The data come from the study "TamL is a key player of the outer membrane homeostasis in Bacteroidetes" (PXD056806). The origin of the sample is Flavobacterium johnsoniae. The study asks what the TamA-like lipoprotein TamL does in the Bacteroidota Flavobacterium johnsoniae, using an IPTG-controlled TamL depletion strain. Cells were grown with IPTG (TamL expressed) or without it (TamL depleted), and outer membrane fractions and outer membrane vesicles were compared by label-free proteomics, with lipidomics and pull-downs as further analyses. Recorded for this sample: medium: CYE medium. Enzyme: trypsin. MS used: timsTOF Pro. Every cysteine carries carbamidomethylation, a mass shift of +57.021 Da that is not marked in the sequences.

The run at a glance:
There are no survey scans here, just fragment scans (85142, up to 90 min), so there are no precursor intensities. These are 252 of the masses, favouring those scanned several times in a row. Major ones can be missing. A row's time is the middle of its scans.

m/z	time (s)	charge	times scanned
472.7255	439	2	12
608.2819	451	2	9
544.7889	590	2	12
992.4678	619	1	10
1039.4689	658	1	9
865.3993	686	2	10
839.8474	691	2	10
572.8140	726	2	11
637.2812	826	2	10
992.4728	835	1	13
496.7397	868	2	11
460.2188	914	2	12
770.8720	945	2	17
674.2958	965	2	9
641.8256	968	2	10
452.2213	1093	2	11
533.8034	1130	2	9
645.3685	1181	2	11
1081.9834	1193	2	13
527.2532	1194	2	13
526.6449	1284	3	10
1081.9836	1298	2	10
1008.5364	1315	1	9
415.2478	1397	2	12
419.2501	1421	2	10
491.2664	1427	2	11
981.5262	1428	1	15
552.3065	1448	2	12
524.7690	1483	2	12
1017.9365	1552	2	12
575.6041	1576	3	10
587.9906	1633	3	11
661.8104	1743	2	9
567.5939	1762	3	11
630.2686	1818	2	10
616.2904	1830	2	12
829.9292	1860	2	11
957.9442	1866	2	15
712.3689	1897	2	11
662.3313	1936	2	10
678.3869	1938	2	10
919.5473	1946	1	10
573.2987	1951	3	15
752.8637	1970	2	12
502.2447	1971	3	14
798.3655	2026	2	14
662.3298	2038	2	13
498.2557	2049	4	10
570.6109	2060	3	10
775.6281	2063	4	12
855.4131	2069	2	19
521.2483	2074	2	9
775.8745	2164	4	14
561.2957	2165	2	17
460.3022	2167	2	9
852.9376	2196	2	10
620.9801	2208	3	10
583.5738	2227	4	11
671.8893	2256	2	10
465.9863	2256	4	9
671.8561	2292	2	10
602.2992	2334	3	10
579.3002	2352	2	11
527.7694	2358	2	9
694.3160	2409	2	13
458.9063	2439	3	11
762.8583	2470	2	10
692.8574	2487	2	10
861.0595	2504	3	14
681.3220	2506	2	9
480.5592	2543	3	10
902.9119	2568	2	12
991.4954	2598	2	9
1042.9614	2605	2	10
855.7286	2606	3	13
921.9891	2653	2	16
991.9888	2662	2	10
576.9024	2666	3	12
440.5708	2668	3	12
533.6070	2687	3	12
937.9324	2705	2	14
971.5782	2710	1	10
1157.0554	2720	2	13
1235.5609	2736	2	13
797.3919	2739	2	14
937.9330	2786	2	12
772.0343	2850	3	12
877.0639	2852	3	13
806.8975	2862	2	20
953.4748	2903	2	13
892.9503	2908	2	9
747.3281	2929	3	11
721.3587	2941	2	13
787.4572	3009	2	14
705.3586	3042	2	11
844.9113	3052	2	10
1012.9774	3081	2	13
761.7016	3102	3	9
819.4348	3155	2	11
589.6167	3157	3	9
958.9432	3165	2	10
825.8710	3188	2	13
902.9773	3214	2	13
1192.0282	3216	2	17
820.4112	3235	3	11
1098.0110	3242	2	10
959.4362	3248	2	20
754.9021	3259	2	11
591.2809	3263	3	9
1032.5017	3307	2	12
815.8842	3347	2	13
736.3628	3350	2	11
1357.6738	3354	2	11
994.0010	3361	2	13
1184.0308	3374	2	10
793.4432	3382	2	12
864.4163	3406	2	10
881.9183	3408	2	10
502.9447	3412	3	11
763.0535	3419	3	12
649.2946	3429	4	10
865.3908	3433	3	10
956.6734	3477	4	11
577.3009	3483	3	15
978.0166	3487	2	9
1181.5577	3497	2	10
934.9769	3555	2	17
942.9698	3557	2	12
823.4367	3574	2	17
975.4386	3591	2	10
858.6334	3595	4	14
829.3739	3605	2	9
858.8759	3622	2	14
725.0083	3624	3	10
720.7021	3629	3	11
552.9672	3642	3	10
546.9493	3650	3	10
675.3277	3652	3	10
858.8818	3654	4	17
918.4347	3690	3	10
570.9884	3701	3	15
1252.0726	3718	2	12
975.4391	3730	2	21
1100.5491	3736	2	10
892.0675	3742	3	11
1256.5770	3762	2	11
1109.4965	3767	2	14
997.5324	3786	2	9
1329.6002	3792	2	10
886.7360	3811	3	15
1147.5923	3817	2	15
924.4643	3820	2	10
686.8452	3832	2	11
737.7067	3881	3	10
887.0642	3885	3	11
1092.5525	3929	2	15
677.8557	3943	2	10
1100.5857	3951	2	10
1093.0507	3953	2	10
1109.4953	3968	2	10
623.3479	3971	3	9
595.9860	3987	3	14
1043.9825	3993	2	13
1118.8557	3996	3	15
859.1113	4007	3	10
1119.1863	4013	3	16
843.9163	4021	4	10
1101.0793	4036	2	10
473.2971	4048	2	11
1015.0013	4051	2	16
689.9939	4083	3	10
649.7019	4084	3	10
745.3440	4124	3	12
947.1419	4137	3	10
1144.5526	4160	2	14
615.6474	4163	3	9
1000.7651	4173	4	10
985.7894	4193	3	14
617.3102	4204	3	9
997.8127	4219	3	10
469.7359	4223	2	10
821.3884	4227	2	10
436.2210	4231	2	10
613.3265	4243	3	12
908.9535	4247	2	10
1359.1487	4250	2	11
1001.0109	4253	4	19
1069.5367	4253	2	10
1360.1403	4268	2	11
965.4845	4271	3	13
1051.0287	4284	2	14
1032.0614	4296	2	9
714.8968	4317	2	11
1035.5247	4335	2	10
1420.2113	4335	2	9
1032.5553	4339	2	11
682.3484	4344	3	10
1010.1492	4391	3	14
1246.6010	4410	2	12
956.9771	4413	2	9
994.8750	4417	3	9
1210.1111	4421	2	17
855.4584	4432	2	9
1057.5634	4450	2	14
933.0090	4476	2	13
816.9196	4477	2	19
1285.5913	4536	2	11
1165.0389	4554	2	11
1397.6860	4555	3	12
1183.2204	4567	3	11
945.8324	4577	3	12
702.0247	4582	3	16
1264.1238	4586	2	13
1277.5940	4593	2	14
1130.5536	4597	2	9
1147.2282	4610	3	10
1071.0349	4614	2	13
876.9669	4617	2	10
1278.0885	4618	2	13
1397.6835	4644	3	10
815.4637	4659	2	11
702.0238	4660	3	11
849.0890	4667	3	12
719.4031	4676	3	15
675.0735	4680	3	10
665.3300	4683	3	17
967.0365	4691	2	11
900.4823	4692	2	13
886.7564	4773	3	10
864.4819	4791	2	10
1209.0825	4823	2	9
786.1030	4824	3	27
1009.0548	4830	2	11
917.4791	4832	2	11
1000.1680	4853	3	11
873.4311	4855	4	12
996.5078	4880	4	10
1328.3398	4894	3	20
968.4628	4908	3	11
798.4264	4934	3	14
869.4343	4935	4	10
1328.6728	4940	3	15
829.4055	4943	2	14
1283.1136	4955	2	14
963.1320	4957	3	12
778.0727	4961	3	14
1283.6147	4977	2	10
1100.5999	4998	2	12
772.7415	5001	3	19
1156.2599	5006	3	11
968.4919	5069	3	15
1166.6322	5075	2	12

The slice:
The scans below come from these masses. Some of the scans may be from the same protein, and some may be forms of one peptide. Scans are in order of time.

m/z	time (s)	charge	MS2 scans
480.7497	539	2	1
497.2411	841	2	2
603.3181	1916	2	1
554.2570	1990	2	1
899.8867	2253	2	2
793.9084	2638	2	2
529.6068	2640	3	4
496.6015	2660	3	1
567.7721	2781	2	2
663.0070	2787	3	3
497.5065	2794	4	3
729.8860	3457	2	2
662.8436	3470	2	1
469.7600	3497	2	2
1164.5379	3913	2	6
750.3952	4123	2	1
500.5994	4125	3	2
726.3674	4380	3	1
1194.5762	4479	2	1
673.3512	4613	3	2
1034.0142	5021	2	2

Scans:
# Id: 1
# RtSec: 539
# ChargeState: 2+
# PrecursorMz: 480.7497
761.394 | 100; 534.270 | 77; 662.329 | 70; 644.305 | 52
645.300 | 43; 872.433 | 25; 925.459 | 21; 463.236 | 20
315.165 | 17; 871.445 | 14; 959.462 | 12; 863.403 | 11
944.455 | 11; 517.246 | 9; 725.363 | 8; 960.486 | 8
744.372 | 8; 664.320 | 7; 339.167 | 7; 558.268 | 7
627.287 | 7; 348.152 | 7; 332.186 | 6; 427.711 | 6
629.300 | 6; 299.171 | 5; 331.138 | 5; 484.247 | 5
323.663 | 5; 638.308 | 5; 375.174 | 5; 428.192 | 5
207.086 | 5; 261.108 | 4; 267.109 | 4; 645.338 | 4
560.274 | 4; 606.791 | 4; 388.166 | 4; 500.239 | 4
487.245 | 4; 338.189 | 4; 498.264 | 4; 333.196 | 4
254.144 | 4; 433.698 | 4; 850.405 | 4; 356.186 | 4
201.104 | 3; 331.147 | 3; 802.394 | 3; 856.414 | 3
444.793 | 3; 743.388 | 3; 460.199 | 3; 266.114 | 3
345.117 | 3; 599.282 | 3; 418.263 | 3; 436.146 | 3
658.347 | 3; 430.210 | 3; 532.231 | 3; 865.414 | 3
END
Top hit: AQVQAMQGK (confidence 0.99)
From: Chromosome partitioning protein ParA (SAMN05444388_10241, A0A1M6XSP6)
Explained peaks:
299.171  b(3)
315.165  y(3)-NH3
332.186  y(3)
388.166  int. AMQG
430.210  int. VQAM
463.236  y(4)
498.264  b(5)
517.246  y(5)-NH3
534.270  y(5)
629.300  b(6)
645.300  y(6)-NH3
662.329  y(6)
744.372  y(7)-NH3
761.394  y(7)
872.433  y(8)-NH3
960.486  precursor

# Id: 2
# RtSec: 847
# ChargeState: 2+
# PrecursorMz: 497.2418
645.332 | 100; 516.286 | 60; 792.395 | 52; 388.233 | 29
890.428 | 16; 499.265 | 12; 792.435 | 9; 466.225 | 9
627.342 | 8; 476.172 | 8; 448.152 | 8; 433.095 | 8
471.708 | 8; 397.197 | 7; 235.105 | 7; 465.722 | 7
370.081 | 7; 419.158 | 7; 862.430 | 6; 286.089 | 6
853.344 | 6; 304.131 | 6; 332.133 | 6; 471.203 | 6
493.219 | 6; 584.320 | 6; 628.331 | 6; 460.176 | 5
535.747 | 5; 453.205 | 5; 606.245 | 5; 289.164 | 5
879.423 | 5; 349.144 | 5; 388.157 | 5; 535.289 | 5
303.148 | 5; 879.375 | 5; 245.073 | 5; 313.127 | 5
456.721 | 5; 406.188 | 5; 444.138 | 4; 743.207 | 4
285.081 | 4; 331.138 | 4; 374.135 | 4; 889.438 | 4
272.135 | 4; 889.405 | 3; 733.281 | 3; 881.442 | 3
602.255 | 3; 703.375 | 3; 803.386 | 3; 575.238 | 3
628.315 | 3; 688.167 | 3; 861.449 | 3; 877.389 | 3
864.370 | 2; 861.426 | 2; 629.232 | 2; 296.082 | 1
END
Top hit: NSFEQVNR (confidence 0.99)
From: NlpC/P60 family protein (SAMN05444388_101515, A0A1M5GQA4)
Explained peaks:
235.105  int. SF
272.135  y(2)-NH3
289.164  y(2)
331.138  b(3)-H2O
349.144  b(3)
388.233  y(3)
460.176  b(4)-H2O
499.265  y(4)-NH3
516.286  y(4)
606.245  b(5)
628.315  y(5)-NH3
645.332  y(5)
792.395  y(6)
861.426  y(7)-H2O
879.423  y(7)

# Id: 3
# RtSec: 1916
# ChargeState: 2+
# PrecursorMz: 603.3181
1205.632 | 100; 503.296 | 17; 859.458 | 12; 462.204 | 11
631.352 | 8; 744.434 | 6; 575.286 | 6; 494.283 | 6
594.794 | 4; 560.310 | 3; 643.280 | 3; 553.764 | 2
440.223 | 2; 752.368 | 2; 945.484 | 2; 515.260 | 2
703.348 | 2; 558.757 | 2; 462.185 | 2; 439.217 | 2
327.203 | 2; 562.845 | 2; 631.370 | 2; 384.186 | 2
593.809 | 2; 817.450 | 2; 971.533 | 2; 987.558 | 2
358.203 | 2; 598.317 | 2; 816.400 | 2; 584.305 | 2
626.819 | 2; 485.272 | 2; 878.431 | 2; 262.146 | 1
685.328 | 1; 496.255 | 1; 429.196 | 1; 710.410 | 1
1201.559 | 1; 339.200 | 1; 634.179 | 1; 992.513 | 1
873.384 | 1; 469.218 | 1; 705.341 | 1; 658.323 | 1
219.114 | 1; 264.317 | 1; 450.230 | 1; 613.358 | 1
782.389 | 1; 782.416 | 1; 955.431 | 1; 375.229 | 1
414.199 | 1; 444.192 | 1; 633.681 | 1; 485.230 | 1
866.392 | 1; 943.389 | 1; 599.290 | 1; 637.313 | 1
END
Top hit: SMKDIQGALSR (confidence 0.99)
From: GldN (gldN, Q5EGM2)
Explained peaks:
358.203  y(3)-NH3
375.229  y(3)
414.199  int. DIQG
444.192  b(4)-H2O
462.204  b(4)
485.272  y(9)-H2O(2+)
494.283  y(9)(2+)
503.296  y(5)
575.286  b(5)
594.794  precursor-NH3(2+)
631.352  y(6)
685.328  b(6)-H2O
703.348  b(6)
744.434  y(7)
859.458  y(8)
987.558  y(9)
1205.632  precursor

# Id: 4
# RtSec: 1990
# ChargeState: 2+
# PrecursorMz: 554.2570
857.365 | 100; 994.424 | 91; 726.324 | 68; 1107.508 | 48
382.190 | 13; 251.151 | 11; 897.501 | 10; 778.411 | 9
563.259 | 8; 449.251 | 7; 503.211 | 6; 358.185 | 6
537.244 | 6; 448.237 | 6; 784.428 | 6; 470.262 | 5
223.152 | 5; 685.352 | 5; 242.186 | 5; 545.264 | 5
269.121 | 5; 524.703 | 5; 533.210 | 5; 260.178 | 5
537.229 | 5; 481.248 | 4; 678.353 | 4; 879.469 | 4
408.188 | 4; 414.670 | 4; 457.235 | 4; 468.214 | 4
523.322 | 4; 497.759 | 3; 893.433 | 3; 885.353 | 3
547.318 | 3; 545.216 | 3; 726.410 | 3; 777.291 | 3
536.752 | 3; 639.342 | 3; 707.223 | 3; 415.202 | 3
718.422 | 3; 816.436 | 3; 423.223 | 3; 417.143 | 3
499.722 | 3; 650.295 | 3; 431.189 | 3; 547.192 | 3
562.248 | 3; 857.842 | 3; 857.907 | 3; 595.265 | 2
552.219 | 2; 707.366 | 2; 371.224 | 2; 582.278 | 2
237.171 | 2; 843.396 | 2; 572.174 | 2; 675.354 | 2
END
Top hit: LHMYDCLR (confidence 0.99)
From: asparagine synthase (glutamine-hydrolyzing) (SAMN05444388_10610, A0A1M5PQH6)
Explained peaks:
223.152  a(2)
251.151  b(2)
382.190  b(3)
448.237  y(3)
563.259  y(4)
726.324  y(5)
857.365  y(6)
994.424  y(7)
1107.508  precursor

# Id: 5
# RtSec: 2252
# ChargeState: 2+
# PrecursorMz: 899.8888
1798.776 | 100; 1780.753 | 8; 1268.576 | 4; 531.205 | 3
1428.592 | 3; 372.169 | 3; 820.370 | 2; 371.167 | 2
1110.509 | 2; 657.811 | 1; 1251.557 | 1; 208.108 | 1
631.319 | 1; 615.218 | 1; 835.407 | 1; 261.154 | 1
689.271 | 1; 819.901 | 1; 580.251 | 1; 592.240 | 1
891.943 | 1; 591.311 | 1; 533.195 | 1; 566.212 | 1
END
Top hit: CPLCGTNYENSIENK (confidence 0.90)
From: Uncharacterized protein (Fjoh_1153, A5FKT6)
Explained peaks:
261.154  y(2)
531.205  b(4)
689.271  b(6)
1110.509  y(9)
1251.557  y(11)-NH3
1268.576  y(11)
1428.592  y(12)
1798.776  precursor

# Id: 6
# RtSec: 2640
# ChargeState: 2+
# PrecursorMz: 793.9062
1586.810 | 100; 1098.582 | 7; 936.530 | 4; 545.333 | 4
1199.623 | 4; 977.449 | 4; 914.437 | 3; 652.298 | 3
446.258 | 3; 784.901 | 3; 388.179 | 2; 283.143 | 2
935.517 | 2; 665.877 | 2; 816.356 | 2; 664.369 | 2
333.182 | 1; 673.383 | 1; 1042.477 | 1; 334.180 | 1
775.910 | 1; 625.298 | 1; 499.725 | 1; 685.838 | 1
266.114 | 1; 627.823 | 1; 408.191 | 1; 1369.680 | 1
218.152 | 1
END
Top hit: SGDKTYYVQVIDAK (confidence 0.99)
From: Chromosome partitioning protein ParA (SAMN05444388_10241, A0A1M6XSP6)
Explained peaks:
218.152  y(2)
333.182  y(3)
388.179  b(4)
446.258  y(4)
545.333  y(5)
627.823  b(11)(2+)
652.298  b(6)
664.369  y(11)(2+)
673.383  y(6)
784.901  precursor-H2O(2+)
914.437  b(8)
935.517  y(8)
1042.477  b(9)
1098.582  y(9)
1199.623  y(10)
1369.680  b(12)
1586.810  precursor

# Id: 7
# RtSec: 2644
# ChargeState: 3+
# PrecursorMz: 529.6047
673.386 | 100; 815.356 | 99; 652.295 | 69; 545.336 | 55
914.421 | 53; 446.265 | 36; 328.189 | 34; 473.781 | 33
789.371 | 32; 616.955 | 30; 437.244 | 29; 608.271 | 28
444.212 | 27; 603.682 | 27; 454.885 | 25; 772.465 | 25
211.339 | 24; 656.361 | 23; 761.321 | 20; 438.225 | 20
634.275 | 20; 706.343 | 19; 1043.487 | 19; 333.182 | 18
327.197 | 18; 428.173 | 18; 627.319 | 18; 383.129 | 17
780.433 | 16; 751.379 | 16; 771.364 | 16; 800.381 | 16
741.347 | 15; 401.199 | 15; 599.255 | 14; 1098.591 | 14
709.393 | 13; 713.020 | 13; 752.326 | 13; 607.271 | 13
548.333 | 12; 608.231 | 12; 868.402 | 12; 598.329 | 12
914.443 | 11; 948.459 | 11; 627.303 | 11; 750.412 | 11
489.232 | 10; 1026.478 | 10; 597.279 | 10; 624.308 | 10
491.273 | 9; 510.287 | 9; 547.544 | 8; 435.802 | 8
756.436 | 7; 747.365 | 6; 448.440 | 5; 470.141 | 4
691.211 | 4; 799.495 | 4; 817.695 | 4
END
The same neutral mass as scan 6, in a different charge state and at about the same time. Shared peaks include scan 6's b(6), b(8), y(3), y(4), y(5), y(6) and y(9).
Top hit: SGDKTYYVQVIDAK (confidence 0.99)
From: Chromosome partitioning protein ParA (SAMN05444388_10241, A0A1M6XSP6)
Explained peaks:
328.189  y(6)-H2O(2+)
333.182  y(3)
446.265  y(4)
489.232  b(5)
545.336  y(5)
634.275  b(6)-H2O
652.295  b(6)
656.361  y(6)-NH3
673.386  y(6)
772.465  y(7)
815.356  b(7)
914.421  b(8)
1098.591  y(9)

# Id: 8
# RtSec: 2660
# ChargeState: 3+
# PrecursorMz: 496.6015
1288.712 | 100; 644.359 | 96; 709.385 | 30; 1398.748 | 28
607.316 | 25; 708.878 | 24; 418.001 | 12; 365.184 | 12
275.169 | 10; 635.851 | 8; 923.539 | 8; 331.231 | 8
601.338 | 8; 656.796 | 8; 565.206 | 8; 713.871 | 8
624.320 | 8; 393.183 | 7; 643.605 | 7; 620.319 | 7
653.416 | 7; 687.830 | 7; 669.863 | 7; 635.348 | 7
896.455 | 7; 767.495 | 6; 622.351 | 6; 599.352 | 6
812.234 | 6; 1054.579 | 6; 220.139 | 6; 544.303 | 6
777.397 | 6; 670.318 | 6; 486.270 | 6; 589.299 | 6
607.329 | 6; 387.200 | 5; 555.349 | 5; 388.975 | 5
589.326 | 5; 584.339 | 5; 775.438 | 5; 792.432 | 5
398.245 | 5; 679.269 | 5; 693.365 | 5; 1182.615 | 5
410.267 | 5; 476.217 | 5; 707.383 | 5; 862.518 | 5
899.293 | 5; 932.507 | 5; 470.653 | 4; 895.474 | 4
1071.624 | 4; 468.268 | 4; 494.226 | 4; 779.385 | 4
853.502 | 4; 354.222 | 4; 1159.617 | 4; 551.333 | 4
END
Top hit: AESLRPQVLEMSK (confidence 0.99)
From: asparagine synthase (glutamine-hydrolyzing) (SAMN05444388_10610, A0A1M5PQH6)
Explained peaks:
365.184  y(3)
476.217  y(4)-H2O
486.270  int. ESLR
494.226  y(4)
544.303  y(9)(2+)
589.299  y(5)-H2O
607.316  y(5)
635.348  y(11)-H2O(2+)
635.851  y(11)-NH3(2+)
644.359  y(11)(2+)
708.878  y(12)(2+)
709.385  y(12)(2+) 13C
1398.748  y(12)-H2O

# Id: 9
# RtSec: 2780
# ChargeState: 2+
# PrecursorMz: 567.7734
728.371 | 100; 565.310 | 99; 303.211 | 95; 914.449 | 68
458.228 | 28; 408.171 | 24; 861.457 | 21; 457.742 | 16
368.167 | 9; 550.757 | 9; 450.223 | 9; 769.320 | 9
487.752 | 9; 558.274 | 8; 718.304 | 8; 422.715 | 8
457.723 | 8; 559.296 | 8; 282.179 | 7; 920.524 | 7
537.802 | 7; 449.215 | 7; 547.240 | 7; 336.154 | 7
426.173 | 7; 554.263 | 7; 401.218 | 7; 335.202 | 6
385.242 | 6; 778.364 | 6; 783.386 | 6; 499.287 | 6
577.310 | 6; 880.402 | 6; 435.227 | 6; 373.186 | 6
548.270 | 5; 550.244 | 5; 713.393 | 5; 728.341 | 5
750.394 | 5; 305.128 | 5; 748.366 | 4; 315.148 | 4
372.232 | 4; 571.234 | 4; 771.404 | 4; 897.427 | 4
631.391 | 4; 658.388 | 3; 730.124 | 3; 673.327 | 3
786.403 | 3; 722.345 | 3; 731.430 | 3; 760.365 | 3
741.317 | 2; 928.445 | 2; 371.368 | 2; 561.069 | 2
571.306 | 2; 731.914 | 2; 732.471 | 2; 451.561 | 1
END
Top hit: GYWYFDKR (confidence 0.99)
From: GldN (gldN, Q5EGM2)
Explained peaks:
303.211  y(2)
401.218  y(3)-NH3
449.215  y(6)-NH3(2+)
457.723  y(6)(2+)
554.263  int. YFDK
565.310  y(4)
728.371  y(5)
897.427  y(6)-NH3
914.449  y(6)

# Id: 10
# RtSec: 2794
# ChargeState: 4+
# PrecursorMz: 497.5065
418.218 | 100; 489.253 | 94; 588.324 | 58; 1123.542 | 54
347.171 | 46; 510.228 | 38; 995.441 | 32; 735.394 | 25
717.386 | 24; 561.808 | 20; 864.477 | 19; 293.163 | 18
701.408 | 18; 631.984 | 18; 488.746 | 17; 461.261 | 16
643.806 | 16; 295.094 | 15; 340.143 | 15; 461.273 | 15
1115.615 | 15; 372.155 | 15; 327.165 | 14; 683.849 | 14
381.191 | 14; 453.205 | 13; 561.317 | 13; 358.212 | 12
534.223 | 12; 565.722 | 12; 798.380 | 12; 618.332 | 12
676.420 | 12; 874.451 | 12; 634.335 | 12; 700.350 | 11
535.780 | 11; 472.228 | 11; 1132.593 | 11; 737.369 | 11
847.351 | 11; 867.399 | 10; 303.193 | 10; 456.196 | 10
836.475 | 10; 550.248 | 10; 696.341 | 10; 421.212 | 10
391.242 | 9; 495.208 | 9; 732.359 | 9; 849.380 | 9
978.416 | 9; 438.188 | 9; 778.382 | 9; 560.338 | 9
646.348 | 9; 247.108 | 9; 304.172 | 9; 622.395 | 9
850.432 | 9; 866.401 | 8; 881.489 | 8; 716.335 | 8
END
Top hit: RFNAVIYKEENLYGDR (confidence 0.99)
From: GldN (gldN, Q5EGM2)
Explained peaks:
247.108  y(4)-NH3(2+)
304.172  b(2)
347.171  y(3)
418.218  b(3)
421.212  int. YKE
461.261  a(4)
472.228  b(4)-NH3
489.253  b(4)
510.228  y(4)
550.248  int. YKEE
561.317  b(9)(2+)
588.324  b(5)
643.806  y(10)(2+)
700.350  y(11)(2+)
701.408  b(6)
737.369  y(6)
836.475  a(7)
849.380  y(7)-NH3
864.477  b(7)
866.401  y(7)
978.416  y(8)-NH3
995.441  y(8)
1123.542  y(9)

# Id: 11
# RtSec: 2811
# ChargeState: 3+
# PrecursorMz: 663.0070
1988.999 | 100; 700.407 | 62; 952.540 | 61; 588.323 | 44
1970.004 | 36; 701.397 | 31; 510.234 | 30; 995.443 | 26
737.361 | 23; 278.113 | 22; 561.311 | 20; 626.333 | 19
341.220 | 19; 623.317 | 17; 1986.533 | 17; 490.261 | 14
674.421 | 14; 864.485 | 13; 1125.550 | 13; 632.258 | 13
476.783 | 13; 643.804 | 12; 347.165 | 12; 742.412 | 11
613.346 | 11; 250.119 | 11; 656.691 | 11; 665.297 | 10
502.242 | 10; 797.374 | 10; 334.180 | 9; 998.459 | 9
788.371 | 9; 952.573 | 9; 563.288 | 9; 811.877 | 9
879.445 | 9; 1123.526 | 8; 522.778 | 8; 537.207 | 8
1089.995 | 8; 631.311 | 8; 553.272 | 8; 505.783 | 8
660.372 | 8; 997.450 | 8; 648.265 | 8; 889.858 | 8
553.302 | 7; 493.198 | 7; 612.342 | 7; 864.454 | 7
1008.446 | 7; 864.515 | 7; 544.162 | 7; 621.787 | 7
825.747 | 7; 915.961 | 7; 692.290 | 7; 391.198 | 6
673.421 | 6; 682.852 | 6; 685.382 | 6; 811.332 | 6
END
Same neutral mass as scan 10, at another charge and at about the same time. Recurring here: scan 10's b(7), b(9)(2+), y(3), y(4), y(6), y(8), y(9) and y(10)(2+).
Top hit: RFNAVIYKEENLYGDR (confidence 0.99)
From: GldN (gldN, Q5EGM2)
Explained peaks:
347.165  y(3)
391.198  int. NLY
493.198  y(4)-NH3
510.234  y(4)
553.272  y(9)-H2O(2+)
561.311  b(9)(2+)
588.323  b(5)
623.317  y(5)
643.804  y(10)(2+)
682.852  b(11)(2+)
701.397  b(6)
737.361  y(6)
864.485  b(7)
915.961  y(15)(2+)
995.443  y(8)
1123.526  y(9)

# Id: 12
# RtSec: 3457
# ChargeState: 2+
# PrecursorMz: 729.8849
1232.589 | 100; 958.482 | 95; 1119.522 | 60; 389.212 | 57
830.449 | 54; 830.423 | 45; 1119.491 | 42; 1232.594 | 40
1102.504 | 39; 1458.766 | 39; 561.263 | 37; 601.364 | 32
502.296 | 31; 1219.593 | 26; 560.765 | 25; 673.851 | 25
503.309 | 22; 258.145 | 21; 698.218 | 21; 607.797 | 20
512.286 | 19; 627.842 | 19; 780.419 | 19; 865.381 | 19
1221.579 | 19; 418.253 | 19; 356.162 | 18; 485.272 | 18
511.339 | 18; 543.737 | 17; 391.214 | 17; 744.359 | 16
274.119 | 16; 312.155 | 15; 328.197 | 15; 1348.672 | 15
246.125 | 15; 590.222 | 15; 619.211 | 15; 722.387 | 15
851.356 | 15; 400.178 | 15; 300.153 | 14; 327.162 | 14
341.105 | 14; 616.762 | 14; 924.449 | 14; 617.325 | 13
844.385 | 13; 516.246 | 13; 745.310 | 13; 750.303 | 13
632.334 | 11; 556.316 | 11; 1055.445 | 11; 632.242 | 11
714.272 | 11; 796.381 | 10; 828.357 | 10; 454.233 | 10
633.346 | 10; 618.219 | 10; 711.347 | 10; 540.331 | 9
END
Top hit: ILLCEDNVLNQK (confidence 0.99)
From: Sensory/regulatory protein RpfC (Fjoh_3925, A5FCZ0)
Explained peaks:
258.145  y(2)-NH3
389.212  y(3)
485.272  y(4)-NH3
502.296  y(4)
516.246  int. LLCE
601.364  y(5)
607.797  y(10)-H2O(2+)
744.359  b(6)
830.449  y(7)
1102.504  y(9)-NH3
1119.522  y(9)
1232.594  y(10)
1458.766  precursor

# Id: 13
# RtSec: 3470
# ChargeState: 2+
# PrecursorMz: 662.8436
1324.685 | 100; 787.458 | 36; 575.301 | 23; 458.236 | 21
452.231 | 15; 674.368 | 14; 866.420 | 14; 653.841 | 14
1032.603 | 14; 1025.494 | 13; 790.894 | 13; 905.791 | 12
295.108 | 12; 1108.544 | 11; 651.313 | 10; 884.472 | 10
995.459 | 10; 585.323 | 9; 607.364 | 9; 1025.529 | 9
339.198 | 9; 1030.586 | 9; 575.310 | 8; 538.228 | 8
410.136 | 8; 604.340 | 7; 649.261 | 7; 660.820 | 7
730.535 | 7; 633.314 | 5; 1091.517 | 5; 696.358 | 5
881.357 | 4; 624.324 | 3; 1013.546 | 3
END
Top hit: YMDKLVDELAK (confidence 0.99)
From: DUF2200 domain-containing protein (SAMN05444388_110156, A0A1M5SVJ3)
Explained peaks:
295.108  b(2)
410.136  b(3)
538.228  b(4)
575.301  y(5)
633.314  b(5)-H2O
651.313  b(5)
653.841  precursor-H2O(2+)
674.368  y(6)
787.458  y(7)
1013.546  y(9)-NH3
1030.586  y(9)

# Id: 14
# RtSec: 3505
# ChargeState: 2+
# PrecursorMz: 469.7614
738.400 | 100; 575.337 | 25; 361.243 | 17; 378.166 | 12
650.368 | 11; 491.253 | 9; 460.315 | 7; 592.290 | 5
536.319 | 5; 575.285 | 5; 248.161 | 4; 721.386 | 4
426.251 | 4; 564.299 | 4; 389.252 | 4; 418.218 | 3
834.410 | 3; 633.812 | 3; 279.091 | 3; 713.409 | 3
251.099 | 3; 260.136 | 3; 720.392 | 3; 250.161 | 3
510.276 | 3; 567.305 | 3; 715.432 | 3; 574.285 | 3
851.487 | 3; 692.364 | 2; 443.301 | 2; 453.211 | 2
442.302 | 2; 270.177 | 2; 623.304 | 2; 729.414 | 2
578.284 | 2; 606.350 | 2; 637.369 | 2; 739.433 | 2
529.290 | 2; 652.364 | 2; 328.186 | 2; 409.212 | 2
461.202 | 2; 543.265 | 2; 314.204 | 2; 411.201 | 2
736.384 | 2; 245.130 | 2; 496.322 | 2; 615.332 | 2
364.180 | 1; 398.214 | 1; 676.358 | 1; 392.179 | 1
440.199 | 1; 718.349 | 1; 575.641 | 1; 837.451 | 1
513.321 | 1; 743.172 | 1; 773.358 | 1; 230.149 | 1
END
Top hit: SLYDVLTK (confidence 0.99)
From: GldN (gldN, Q5EGM2)
Explained peaks:
230.149  y(2)-H2O
248.161  y(2)
328.186  int. DVL
361.243  y(3)
364.180  b(3)
378.166  int. YDV
392.179  int. LYD
426.251  y(7)(2+)
442.302  y(4)-H2O
460.315  y(4)
461.202  b(4)-H2O
491.253  int. LYDV
575.337  y(5)
578.284  b(5)
720.392  y(6)-H2O
721.386  y(6)-NH3
738.400  y(6)
851.487  y(7)

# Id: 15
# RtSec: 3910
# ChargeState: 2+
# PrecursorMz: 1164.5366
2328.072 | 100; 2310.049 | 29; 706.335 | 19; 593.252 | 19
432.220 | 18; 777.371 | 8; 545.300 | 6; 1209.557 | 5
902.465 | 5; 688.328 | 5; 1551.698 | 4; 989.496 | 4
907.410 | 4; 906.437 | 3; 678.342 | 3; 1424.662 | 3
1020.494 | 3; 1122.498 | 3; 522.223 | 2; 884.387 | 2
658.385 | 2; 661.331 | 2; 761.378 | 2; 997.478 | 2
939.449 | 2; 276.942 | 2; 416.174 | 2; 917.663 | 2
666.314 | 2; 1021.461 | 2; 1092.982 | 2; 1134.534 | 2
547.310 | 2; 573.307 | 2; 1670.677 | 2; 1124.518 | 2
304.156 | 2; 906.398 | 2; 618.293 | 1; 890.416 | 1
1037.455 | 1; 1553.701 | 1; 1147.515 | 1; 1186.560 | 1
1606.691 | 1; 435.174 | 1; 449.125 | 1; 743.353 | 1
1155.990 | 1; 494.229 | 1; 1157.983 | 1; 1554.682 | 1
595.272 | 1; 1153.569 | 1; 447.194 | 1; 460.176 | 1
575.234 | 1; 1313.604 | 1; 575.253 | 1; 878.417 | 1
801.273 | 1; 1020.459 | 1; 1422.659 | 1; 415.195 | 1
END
Top hit: ATYDAAIAENTSMSDELIQER (confidence 0.99)
From: Chromosome partitioning protein ParA (SAMN05444388_10241, A0A1M6XSP6)
Explained peaks:
304.156  y(2)
415.195  y(3)-NH3
416.174  int. AENT
432.220  y(3)
522.223  b(5)
545.300  y(4)
575.253  b(6)-H2O
593.252  b(6)
595.272  y(10)-H2O(2+)
658.385  y(5)
678.342  a(7)
688.328  b(7)-H2O
706.335  b(7)
777.371  b(8)
902.465  y(7)
906.437  b(9)
939.449  y(17)(2+)
989.496  y(8)
1020.459  b(10)
1422.659  y(12)
1551.698  y(13)
1670.677  b(16)
2328.072  precursor

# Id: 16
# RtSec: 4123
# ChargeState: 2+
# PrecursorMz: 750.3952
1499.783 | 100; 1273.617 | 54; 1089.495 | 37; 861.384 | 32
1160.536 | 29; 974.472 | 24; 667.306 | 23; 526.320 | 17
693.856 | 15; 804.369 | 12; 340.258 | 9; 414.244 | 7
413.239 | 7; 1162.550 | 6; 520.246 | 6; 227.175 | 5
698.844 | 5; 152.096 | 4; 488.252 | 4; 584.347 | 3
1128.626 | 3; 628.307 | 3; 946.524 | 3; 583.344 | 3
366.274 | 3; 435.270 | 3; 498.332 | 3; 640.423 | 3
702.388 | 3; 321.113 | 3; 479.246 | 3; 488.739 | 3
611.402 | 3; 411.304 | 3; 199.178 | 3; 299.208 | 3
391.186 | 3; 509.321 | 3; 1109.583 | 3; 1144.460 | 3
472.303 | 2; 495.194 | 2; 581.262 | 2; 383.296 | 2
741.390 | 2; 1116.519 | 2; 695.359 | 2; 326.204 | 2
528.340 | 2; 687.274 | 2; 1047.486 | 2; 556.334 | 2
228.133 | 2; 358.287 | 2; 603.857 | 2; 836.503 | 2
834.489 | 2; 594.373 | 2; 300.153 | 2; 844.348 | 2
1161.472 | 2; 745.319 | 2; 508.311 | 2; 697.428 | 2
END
Top hit: LLLADIGHFESER (confidence 0.99)
From: GTP cyclohydrolase 1 type 2 homolog (Fjoh_0233, A5FNE9)
Explained peaks:
199.178  a(2)
227.175  b(2)
300.153  int. LAD
340.258  b(3)
411.304  b(4)
413.239  int. LLAD
498.332  a(5)
508.311  b(5)-H2O
520.246  y(4)
526.320  b(5)
628.307  y(11)-H2O(2+)
667.306  y(5)
693.856  y(12)(2+)
741.390  precursor-H2O(2+)
804.369  y(6)
844.348  y(7)-NH3
861.384  y(7)
974.472  y(8)
1089.495  y(9)
1109.583  b(10)
1160.536  y(10)
1273.617  y(11)
1499.783  precursor

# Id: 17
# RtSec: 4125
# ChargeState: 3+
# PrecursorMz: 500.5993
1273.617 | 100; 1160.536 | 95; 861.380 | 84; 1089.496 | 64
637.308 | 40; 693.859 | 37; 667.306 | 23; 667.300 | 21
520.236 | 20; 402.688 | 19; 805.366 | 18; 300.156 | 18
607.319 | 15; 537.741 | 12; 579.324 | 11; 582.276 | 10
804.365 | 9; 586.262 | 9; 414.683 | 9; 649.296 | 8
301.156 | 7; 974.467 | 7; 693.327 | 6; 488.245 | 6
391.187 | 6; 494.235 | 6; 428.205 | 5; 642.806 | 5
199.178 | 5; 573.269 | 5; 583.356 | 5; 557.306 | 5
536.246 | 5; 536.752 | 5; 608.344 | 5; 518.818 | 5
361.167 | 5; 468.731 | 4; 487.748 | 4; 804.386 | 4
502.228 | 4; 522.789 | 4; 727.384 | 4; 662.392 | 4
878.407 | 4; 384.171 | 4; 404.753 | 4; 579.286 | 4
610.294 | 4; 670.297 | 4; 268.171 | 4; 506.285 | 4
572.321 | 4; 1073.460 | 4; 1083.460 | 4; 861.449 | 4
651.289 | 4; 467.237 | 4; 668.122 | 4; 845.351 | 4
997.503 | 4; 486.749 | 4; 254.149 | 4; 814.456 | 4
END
The same neutral mass as scan 16, in a different charge state and at about the same time. Shared peaks include that scan's y(5), y(6), y(7), y(8), y(9), y(10), y(11) and y(12)(2+).
Top hit: LLLADIGHFESER (confidence 0.99)
From: GTP cyclohydrolase 1 type 2 homolog (Fjoh_0233, A5FNE9)
Explained peaks:
199.178  a(2)
300.156  int. LAD
391.187  y(3)
402.688  y(6)(2+)
502.228  y(4)-H2O
520.236  y(4)
536.246  y(9)-H2O(2+)
536.752  y(9)-H2O(2+) 13C
637.308  y(11)(2+)
649.296  y(5)-H2O
667.306  y(5)
693.859  y(12)(2+)
804.365  y(6)
861.380  y(7)
974.467  y(8)
1089.496  y(9)
1160.536  y(10)
1273.617  y(11)

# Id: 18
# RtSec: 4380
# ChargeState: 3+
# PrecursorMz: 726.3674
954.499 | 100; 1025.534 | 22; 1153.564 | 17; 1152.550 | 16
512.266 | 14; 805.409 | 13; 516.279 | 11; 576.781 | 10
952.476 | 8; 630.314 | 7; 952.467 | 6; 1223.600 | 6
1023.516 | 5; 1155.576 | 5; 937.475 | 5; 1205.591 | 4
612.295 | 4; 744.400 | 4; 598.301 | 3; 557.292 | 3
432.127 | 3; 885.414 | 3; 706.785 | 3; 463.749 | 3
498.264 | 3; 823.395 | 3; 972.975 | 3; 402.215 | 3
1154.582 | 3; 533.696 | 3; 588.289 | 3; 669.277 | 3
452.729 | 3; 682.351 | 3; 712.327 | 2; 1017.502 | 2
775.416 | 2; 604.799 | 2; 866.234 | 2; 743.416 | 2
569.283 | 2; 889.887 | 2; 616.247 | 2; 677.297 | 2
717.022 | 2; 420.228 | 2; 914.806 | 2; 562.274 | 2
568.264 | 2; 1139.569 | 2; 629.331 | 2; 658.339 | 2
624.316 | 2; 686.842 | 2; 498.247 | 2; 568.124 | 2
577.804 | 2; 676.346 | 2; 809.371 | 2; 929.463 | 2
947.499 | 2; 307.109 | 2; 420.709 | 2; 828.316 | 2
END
Top hit: KADLETFFAEAPNLNPNASK (confidence 0.99)
From: DUF2200 domain-containing protein (SAMN05444388_110156, A0A1M5SVJ3)
Explained peaks:
420.228  y(8)-H2O(2+)
420.709  y(8)-NH3(2+)
498.264  y(5)-H2O
512.266  b(9)(2+)
516.279  y(5)
557.292  b(5)
568.264  b(10)-NH3(2+)
569.283  y(11)-NH3(2+)
576.781  b(10)(2+)
577.804  y(11)(2+)
604.799  y(12)-NH3(2+)
612.295  b(11)(2+)
630.314  y(6)
658.339  b(6)
686.842  y(13)(2+)
743.416  y(7)
805.409  b(7)
937.475  y(9)-NH3
952.476  b(8)
954.499  y(9)
1023.516  b(9)
1025.534  y(10)
1152.550  b(10)
1154.582  y(11)
1205.591  b(11)-H2O
1223.600  b(11)

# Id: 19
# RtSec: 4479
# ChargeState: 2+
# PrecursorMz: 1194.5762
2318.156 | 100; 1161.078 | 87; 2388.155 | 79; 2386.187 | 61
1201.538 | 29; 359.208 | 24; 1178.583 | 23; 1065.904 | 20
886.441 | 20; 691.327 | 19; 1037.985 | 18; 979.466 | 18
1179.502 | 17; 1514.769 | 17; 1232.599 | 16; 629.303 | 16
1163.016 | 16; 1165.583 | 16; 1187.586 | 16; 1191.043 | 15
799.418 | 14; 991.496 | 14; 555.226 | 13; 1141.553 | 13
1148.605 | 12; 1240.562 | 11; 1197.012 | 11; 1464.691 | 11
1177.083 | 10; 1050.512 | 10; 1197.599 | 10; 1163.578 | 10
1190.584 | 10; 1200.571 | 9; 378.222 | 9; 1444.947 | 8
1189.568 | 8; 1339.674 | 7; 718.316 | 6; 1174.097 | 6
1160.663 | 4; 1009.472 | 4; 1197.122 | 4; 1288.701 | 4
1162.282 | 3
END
Top hit: TLVIADEGSYVSYLEGCTAPSR (confidence 0.90)
From: Iron-regulated ABC transporter membrane component SufB (SAMN05444388_101759, A0A1M6Q7D5)
Explained peaks:
359.208  y(3)
691.327  y(6)
799.418  b(8)
886.441  b(9)
1037.985  y(19)(2+)
1148.605  b(11)
1240.562  y(11)
2388.155  precursor

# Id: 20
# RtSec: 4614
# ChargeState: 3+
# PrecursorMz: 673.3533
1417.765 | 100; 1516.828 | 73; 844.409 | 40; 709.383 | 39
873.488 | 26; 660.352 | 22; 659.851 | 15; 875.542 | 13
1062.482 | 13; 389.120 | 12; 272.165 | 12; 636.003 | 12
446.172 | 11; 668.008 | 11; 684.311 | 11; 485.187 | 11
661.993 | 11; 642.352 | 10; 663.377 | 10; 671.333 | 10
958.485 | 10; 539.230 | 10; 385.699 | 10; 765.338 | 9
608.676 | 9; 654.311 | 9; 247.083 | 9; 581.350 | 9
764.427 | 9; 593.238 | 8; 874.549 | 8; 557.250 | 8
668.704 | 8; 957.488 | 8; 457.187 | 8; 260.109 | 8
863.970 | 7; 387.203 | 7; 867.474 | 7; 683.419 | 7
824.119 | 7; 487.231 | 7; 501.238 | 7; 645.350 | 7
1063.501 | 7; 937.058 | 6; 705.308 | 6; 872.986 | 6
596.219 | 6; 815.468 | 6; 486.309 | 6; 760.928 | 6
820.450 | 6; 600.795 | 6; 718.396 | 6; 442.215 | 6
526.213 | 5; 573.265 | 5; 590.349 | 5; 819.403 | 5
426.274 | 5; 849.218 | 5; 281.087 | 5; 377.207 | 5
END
Top hit: NCNLVVCFHPILFSGIK (confidence 0.90)
From: GTP cyclohydrolase 1 type 2 homolog (Fjoh_0233, A5FNE9)
Explained peaks:
247.083  a(2)
389.120  b(3)
485.187  b(4)-NH3
487.231  int. CNLV
659.851  y(11)(2+)
660.352  y(11)(2+) 13C
709.383  y(12)(2+)
815.468  y(14)(2+)
863.970  y(15)-NH3(2+)
874.549  y(8)
1417.765  y(12)
1516.828  y(13)

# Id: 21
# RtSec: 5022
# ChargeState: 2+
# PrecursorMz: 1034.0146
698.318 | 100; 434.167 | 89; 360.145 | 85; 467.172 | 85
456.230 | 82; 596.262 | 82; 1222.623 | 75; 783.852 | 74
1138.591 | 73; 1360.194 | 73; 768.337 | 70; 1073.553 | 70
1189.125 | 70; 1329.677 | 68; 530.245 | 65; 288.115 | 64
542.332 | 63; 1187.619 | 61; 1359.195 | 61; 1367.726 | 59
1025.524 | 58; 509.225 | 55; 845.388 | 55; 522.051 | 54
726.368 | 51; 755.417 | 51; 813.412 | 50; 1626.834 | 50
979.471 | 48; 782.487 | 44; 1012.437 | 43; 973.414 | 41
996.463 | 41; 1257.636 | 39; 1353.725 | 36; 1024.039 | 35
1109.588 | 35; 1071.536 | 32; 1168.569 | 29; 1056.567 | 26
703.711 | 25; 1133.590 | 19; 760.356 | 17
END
Top hit: TAEEVDTVILWLTGYNDK (confidence 0.90)
From: DUF2200 domain-containing protein (SAMN05444388_110156, A0A1M5SVJ3)
Explained peaks:
530.245  b(5)
596.262  y(5)
845.388  b(8)
979.471  y(8)-NH3
996.463  y(8)
1025.524  precursor-NH3(2+)
1071.536  b(10)
1222.623  y(10)
1257.636  b(11)

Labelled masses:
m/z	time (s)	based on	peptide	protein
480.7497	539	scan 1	AQVQAMQGK	Chromosome partitioning protein ParA (A0A1M6XSP6)
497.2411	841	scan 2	NSFEQVNR	NlpC/P60 family protein (A0A1M5GQA4)
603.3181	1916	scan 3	SMKDIQGALSR	gldN
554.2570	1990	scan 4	LHMYDCLR	asparagine synthase (glutamine-hydrolyzing) (A0A1M5PQH6)
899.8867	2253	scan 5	CPLCGTNYENSIENK	Uncharacterized protein (A5FKT6)
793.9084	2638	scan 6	SGDKTYYVQVIDAK	Chromosome partitioning protein ParA (A0A1M6XSP6)
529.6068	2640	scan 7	SGDKTYYVQVIDAK	Chromosome partitioning protein ParA (A0A1M6XSP6)
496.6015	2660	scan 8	AESLRPQVLEMSK	asparagine synthase (glutamine-hydrolyzing) (A0A1M5PQH6)
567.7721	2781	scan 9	GYWYFDKR	gldN
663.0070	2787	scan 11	RFNAVIYKEENLYGDR	gldN
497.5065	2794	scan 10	RFNAVIYKEENLYGDR	gldN
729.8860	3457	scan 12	ILLCEDNVLNQK	Sensory/regulatory protein RpfC (A5FCZ0)
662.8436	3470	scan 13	YMDKLVDELAK	DUF2200 domain-containing protein (A0A1M5SVJ3)
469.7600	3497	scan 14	SLYDVLTK	gldN
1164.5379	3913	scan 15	ATYDAAIAENTSMSDELIQER	Chromosome partitioning protein ParA (A0A1M6XSP6)
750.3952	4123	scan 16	LLLADIGHFESER	GTP cyclohydrolase 1 type 2 homolog (A5FNE9)
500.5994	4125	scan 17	LLLADIGHFESER	GTP cyclohydrolase 1 type 2 homolog (A5FNE9)
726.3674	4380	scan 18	KADLETFFAEAPNLNPNASK	DUF2200 domain-containing protein (A0A1M5SVJ3)
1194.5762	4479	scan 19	TLVIADEGSYVSYLEGCTAPSR	Iron-regulated ABC transporter membrane component SufB (A0A1M6Q7D5)
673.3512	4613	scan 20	NCNLVVCFHPILFSGIK	GTP cyclohydrolase 1 type 2 homolog (A5FNE9)
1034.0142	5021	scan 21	TAEEVDTVILWLTGYNDK	DUF2200 domain-containing protein (A0A1M5SVJ3)

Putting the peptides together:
- Scans 1, 6, 7 and 15: 3 peptides of Chromosome partitioning protein ParA (SAMN05444388_10241, A0A1M6XSP6). These scans cover residues 63-83, 105-113 and 213-226 of its 293 residues.
- Scans 3, 9, 10, 11 and 14: 4 peptides of GldN (gldN, Q5EGM2). These scans cover residues 95-102, 123-133, 205-212 and 280-295 of its 329 residues.
- Scans 4 and 8: 2 peptides of asparagine synthase (glutamine-hydrolyzing) (SAMN05444388_10610, A0A1M5PQH6). These scans cover residues 14-26 and 381-388 of its 558 residues.
- Scans 13, 18 and 21: 3 peptides of DUF2200 domain-containing protein (SAMN05444388_110156, A0A1M5SVJ3). These scans cover residues 27-44, 53-72 and 95-105 of its 115 residues.
- Scans 16, 17 and 20: 2 peptides of GTP cyclohydrolase 1 type 2 homolog (Fjoh_0233, A5FNE9). These scans cover residues 57-73 and 320-332 of its 364 residues.